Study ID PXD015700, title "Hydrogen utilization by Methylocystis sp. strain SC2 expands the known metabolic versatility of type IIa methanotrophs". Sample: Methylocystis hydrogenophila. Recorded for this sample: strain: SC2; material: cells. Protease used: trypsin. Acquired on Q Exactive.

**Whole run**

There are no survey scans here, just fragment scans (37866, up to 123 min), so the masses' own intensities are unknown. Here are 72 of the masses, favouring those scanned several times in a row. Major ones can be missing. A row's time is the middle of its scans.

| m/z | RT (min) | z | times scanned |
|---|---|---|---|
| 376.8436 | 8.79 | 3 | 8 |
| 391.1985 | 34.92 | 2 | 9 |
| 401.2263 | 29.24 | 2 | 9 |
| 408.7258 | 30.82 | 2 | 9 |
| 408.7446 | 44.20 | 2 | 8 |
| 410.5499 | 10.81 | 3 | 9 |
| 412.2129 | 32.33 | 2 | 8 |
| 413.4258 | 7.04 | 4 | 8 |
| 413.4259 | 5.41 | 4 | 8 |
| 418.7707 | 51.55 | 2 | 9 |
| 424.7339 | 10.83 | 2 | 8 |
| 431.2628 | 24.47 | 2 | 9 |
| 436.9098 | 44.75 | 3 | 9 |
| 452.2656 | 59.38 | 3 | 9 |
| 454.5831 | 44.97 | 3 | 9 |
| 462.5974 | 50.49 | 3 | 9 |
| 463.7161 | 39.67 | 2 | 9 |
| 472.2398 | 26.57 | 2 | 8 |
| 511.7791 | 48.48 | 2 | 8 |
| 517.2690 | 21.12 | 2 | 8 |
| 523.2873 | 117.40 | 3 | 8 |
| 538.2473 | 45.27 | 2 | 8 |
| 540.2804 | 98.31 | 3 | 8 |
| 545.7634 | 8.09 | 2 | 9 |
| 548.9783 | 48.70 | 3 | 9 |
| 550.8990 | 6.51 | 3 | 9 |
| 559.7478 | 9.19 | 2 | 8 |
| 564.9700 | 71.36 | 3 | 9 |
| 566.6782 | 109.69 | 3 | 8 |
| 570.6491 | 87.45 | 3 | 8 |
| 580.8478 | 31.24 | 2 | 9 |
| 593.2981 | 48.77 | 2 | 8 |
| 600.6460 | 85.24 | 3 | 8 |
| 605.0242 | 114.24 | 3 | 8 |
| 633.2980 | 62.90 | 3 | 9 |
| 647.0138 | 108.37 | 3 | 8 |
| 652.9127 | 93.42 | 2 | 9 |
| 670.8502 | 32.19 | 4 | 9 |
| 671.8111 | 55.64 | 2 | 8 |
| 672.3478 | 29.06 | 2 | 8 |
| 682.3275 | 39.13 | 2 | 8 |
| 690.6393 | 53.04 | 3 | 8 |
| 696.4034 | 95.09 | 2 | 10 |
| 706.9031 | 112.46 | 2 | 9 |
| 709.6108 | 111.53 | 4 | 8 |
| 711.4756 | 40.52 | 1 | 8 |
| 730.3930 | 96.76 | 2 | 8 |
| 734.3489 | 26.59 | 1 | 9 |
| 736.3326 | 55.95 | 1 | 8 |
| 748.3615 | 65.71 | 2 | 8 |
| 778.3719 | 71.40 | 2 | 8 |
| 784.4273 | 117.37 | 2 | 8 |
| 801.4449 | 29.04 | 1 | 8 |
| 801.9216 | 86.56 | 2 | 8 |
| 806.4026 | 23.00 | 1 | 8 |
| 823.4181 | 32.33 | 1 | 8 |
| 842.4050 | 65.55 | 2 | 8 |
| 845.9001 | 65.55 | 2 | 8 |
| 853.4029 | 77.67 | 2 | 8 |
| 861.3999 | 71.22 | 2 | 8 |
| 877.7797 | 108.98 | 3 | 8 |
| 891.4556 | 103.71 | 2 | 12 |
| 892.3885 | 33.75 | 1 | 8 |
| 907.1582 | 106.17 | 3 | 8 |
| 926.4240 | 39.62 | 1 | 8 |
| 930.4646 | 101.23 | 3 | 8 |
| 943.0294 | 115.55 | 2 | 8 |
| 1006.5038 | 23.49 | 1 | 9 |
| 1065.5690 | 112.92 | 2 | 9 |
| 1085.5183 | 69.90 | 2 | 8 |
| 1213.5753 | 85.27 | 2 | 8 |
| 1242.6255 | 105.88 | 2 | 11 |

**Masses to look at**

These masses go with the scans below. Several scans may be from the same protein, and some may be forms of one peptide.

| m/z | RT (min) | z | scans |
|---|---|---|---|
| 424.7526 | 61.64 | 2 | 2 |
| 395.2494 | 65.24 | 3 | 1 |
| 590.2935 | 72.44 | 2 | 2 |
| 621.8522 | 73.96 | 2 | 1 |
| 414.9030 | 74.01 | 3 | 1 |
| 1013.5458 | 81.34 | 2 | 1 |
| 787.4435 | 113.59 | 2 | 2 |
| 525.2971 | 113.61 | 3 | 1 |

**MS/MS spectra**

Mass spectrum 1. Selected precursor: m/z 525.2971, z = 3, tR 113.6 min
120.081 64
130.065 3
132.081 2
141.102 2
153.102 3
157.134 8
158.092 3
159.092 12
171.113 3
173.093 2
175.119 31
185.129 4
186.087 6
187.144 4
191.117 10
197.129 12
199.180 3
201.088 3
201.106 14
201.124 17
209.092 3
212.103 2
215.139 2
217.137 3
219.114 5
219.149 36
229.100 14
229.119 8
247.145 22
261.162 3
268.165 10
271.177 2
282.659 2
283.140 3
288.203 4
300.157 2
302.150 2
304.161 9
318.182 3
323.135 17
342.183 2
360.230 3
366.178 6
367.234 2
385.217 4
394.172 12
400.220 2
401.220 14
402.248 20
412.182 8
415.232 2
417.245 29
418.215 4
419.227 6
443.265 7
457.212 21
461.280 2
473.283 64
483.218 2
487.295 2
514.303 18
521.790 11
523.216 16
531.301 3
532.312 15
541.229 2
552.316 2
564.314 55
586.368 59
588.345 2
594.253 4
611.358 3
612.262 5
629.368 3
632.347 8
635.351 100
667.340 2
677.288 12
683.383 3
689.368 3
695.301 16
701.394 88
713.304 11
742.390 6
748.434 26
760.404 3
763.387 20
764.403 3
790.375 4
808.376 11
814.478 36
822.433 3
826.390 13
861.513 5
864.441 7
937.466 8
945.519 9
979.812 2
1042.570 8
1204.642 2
Peptide: FVLTAPMIDLANLR
Certainty: almost certain, 99%
Source protein: Alpha/beta hydrolase (F7D13_15525, A0ABX6EMH5, Methylocystis rosea)
Ion assignments:
175.119: y1+
288.203: y2+
402.248: y3+
473.283: y4+
586.368: y5+
701.394: y6+
814.478: y7+
945.519: y8+
1042.570: y9+
521.790: y9++
247.145: b2+
360.230: b3+
461.280: b4+
532.312: b5+
629.368: b6+
760.404: b7+
158.092: y1-NH3+
271.177: y2-NH3+
385.217: y3-NH3+
683.383: y6-H2O+
443.265: b4-H2O+
514.303: b5-H2O+
611.358: b6-H2O+
742.390: b7-H2O+
219.149: a2+
157.134: LA-CO internal
173.093: TA internal
185.129: LA internal
186.087: AN internal
187.144: LT-CO internal
197.129: LT-H2O internal
201.106: PM-CO internal
201.124: ID-CO internal
215.139: LT internal
229.100: PM internal
229.119: ID internal
300.157: DLA internal
342.183: PMI internal
457.212: PMID internal
120.081: Imm-F

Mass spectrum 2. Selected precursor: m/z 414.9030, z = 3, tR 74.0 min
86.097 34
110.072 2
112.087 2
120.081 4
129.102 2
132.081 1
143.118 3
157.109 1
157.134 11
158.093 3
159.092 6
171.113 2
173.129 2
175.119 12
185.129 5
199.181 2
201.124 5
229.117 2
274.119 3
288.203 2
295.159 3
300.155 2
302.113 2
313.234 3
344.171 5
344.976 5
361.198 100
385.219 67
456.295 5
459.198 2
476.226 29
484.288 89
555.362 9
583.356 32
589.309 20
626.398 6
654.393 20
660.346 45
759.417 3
Peptide: RLDVVALDWR
Certainty: almost certain, 99%
Source protein: Alpha/beta hydrolase (F7D13_15525, A0ABX6EMH5, Methylocystis rosea)
Ion assignments:
175.119: y1+
361.198: y2+
476.226: y3+
589.309: y4+
295.159: y4++
660.346: y5+
759.417: y6+
385.219: b3+
484.288: b4+
583.356: b5+
654.393: b6+
157.109: y1-H2O+
158.093: y1-NH3+
344.171: y2-NH3+
459.198: y3-NH3+
456.295: a4+
555.362: a5+
626.398: a6+
143.118: VA-CO internal
157.134: AL-CO internal
171.113: VA internal
185.129: AL internal
201.124: LD-CO internal
229.117: LD internal
274.119: DW-CO internal
300.155: ALD internal
302.113: DW internal
86.097: Imm-L/I
112.087: Imm-R-NH3
159.092: Imm-W

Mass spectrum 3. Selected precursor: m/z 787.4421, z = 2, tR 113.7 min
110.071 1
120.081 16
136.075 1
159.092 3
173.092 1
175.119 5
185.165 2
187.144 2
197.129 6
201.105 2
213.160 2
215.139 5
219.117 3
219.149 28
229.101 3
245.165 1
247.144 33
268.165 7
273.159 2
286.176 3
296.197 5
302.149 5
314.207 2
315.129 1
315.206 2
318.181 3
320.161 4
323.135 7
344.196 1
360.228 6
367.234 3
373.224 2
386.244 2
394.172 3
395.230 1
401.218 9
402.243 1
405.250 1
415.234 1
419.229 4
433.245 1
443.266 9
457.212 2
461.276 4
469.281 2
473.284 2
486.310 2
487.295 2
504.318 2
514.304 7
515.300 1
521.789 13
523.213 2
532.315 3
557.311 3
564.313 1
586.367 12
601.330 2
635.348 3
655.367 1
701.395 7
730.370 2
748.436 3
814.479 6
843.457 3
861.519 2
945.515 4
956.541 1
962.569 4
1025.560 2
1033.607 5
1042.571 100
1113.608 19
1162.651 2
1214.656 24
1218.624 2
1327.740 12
Same neutral mass as scan 1, at another charge and at about the same time. Recurring here: scan 1's y3+, y4+, y5+, y6+, y7+, y8+, y9+ and y9++.
Peptide: FVLTAPMIDLANLR
Certainty: almost certain, 99%
Source protein: Alpha/beta hydrolase (F7D13_15525, A0ABX6EMH5, Methylocystis rosea)
Ion assignments:
175.119: y1+
402.243: y3+
473.284: y4+
586.367: y5+
701.395: y6+
814.479: y7+
945.515: y8+
1042.571: y9+
521.789: y9++
1113.608: y10+
557.311: y10++
1214.656: y11+
1327.740: y12+
247.144: b2+
360.228: b3+
461.276: b4+
532.315: b5+
655.367: y12-H2O++
443.266: b4-H2O+
514.304: b5-H2O+
219.149: a2+
504.318: a5+
173.092: TA internal
185.165: VL-CO internal
187.144: LT-CO internal
197.129: LT-H2O internal
201.105: PM-CO internal
213.160: VL internal
215.139: LT internal
229.101: PM internal
268.165: LTA-H2O internal
286.176: LTA internal
296.197: VLT-H2O internal
314.207: VLT internal
457.212: PMID internal
120.081: Imm-F

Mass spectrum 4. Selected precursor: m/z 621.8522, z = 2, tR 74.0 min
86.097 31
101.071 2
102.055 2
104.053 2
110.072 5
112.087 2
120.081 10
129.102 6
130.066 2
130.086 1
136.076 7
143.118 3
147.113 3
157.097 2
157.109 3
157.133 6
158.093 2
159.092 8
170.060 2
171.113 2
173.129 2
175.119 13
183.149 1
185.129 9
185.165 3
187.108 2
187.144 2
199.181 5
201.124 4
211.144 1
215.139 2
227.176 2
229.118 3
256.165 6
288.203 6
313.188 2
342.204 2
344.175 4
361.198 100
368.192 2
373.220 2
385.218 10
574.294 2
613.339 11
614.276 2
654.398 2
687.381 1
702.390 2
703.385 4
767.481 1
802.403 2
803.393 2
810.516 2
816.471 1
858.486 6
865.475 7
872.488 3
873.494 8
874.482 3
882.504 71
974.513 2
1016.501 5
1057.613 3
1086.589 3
The same neutral mass as scan 2, at another charge and at about the same time. Shared peaks include that scan's b3+, b6+, y1+ and y2+.
Peptide: RLDVVALDWR
Certainty: almost certain, 99%
Source protein: Alpha/beta hydrolase (F7D13_15525, A0ABX6EMH5, Methylocystis rosea)
Ion assignments:
175.119: y1+
361.198: y2+
858.486: y7+
1086.589: y9+
385.218: b3+
654.398: b6+
767.481: b7+
882.504: b8+
157.109: y1-H2O+
158.093: y1-NH3+
344.175: y2-NH3+
368.192: b3-NH3+
865.475: b8-NH3+
613.339: prec-NH3++
143.118: VA-CO internal
157.133: AL-CO internal
171.113: VA internal
185.129: AL internal
201.124: LD-CO internal
229.118: LD internal
86.097: Imm-L/I
112.087: Imm-R-NH3
159.092: Imm-W

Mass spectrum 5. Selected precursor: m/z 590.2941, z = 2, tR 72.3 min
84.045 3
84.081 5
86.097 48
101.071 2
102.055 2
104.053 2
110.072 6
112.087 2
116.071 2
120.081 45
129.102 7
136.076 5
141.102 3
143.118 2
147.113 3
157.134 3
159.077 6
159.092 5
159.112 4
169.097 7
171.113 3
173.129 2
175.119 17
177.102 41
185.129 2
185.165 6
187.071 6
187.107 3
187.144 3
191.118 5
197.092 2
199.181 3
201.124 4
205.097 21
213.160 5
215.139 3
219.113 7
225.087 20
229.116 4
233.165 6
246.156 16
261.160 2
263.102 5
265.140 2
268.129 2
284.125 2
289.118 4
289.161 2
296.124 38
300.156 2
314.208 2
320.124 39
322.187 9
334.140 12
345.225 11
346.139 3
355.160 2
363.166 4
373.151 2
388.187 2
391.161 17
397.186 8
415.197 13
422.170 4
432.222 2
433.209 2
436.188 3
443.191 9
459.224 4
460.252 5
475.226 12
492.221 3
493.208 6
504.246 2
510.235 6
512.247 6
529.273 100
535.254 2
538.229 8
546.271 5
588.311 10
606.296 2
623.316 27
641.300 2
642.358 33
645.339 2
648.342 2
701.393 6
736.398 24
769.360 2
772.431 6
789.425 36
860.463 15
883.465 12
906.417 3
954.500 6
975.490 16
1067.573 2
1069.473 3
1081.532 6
Peptide: GFDAFIPGEAR
Certainty: almost certain, 99%
Source protein: Alpha/beta hydrolase (F7D13_15525, A0ABX6EMH5, Methylocystis rosea)
Ion assignments:
175.119: y1+
246.156: y2+
432.222: y4+
529.273: y5+
265.140: y5++
642.358: y6+
789.425: y7+
860.463: y8+
975.490: y9+
205.097: b2+
320.124: b3+
391.161: b4+
538.229: b5+
415.197: y4-NH3+
512.247: y5-NH3+
373.151: b4-H2O+
177.102: a2+
363.166: a4+
510.235: a5+
159.077: DA-CO internal
187.071: DA internal
191.118: AF-CO internal
219.113: AF internal
233.165: FI-CO internal
261.160: FI internal
263.102: FD internal
284.125: PGE internal
334.140: FDA internal
355.160: PGEA internal
84.045: Imm-E-H2O
86.097: Imm-L/I
102.055: Imm-E
112.087: Imm-R-NH3
120.081: Imm-F

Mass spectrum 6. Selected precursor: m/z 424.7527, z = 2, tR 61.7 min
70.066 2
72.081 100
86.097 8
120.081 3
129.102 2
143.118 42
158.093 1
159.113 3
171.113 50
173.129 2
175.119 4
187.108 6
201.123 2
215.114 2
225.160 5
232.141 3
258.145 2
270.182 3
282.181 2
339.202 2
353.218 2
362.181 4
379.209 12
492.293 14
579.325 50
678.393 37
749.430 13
Peptide: VAVSIFGR
Certainty: highly likely, 90%
Source protein: Transcription termination/antitermination protein NusG (nusG, A0A3G8M896, Methylocystis rosea)
Ion assignments:
175.119: y1+
232.141: y2+
379.209: y3+
492.293: y4+
579.325: y5+
678.393: y6+
749.430: y7+
171.113: b2+
270.182: b3+
158.093: y1-NH3+
215.114: y2-NH3+
362.181: y3-NH3+
339.202: b4-H2O+
143.118: a2+
159.113: VS-CO internal
173.129: SI-CO internal
187.108: VS internal
201.123: SI internal
258.145: AVS internal
72.081: Imm-V
86.097: Imm-L/I
120.081: Imm-F

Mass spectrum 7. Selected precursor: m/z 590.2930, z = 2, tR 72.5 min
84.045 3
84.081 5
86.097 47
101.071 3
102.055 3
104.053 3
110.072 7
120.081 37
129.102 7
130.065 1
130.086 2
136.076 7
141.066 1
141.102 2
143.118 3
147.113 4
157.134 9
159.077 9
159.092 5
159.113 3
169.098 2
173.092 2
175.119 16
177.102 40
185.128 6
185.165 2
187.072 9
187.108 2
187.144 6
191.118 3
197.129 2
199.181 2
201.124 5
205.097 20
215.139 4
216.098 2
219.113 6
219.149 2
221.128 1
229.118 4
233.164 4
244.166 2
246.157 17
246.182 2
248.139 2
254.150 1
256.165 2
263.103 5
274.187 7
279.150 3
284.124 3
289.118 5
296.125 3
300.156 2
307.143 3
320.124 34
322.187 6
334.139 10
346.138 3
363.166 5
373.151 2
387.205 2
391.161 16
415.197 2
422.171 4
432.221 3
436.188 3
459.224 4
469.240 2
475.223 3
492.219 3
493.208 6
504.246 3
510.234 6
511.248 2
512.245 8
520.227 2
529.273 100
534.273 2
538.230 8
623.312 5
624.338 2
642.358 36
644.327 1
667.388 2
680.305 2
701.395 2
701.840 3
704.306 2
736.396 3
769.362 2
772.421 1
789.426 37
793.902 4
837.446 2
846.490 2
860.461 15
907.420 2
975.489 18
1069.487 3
Same precursor as scan 5 and at about the same time. The peaks in common include scan 5's y1+, y2+, y4+, y5+, y6+, y7+, y8+ and y9+.
Peptide: GFDAFIPGEAR
Certainty: almost certain, 99%
Source protein: Alpha/beta hydrolase (F7D13_15525, A0ABX6EMH5, Methylocystis rosea)
Ion assignments:
175.119: y1+
246.157: y2+
432.221: y4+
529.273: y5+
642.358: y6+
789.426: y7+
860.461: y8+
975.489: y9+
205.097: b2+
320.124: b3+
391.161: b4+
538.230: b5+
415.197: y4-NH3+
512.245: y5-NH3+
373.151: b4-H2O+
177.102: a2+
363.166: a4+
510.234: a5+
159.077: DA-CO internal
187.072: DA internal
191.118: AF-CO internal
219.113: AF internal
263.103: FD internal
284.124: PGE internal
334.139: FDA internal
84.045: Imm-E-H2O
86.097: Imm-L/I
102.055: Imm-E
120.081: Imm-F

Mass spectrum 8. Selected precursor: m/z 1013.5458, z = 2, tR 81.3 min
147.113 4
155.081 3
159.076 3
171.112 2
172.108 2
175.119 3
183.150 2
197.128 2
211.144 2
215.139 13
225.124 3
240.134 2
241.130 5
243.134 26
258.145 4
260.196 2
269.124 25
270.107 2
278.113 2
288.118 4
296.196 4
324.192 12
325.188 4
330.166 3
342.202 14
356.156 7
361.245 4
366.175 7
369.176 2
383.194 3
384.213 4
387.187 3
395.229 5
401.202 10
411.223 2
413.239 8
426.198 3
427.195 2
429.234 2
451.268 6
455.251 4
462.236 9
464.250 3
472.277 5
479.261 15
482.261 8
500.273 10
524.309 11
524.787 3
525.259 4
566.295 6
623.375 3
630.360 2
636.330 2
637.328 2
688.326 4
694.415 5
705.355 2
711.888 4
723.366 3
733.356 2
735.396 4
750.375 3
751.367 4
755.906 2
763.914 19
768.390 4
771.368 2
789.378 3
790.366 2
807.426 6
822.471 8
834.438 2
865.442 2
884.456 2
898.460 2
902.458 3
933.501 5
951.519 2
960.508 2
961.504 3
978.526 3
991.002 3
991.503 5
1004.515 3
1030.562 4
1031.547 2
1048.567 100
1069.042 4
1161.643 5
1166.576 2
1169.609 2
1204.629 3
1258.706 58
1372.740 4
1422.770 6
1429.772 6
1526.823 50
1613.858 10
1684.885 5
Peptide: unknown

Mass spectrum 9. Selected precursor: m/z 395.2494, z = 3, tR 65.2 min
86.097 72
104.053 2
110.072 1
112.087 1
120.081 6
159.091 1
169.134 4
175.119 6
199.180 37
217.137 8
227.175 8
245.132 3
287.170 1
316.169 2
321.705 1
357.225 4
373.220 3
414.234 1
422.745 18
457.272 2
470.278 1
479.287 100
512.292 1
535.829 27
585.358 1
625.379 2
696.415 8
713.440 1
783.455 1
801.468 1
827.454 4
Peptide: LIIMALRPTR
Certainty: almost certain, 99%
Source protein: Cell division ATP-binding protein FtsE (ftsE, A0A3G8MB94, Methylocystis rosea)
Ion assignments:
175.119: y1+
373.220: y3+
321.705: y5++
713.440: y6+
357.225: y6++
422.745: y7++
479.287: y8++
535.829: y9++
227.175: b2+
512.292: y4-NH3+
625.379: y5-NH3+
696.415: y6-NH3+
827.454: y7-NH3+
414.234: y7-NH3++
470.278: y8-H2O++
199.180: a2+
217.137: IM-CO internal
245.132: IM internal
316.169: IMA internal
86.097: Imm-L/I
104.053: Imm-M
112.087: Imm-R-NH3

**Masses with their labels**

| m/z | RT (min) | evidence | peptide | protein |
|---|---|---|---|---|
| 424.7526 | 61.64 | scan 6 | VAVSIFGR | nusG |
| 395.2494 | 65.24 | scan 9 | LIIMALRPTR | ftsE |
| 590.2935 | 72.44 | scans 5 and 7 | GFDAFIPGEAR | Alpha/beta hydrolase (A0ABX6EMH5) |
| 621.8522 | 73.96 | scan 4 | RLDVVALDWR | Alpha/beta hydrolase (A0ABX6EMH5) |
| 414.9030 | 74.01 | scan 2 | RLDVVALDWR | Alpha/beta hydrolase (A0ABX6EMH5) |
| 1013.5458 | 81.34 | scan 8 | unknown | - |
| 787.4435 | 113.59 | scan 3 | FVLTAPMIDLANLR | Alpha/beta hydrolase (A0ABX6EMH5) |
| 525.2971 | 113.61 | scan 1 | FVLTAPMIDLANLR | Alpha/beta hydrolase (A0ABX6EMH5) |

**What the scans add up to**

- Scans 1, 2, 3, 4, 5 and 7: 3 peptides of Alpha/beta hydrolase (F7D13_15525, A0ABX6EMH5, Methylocystis rosea). These scans cover residues 68-77, 145-158 and 303-313 of its 315 residues.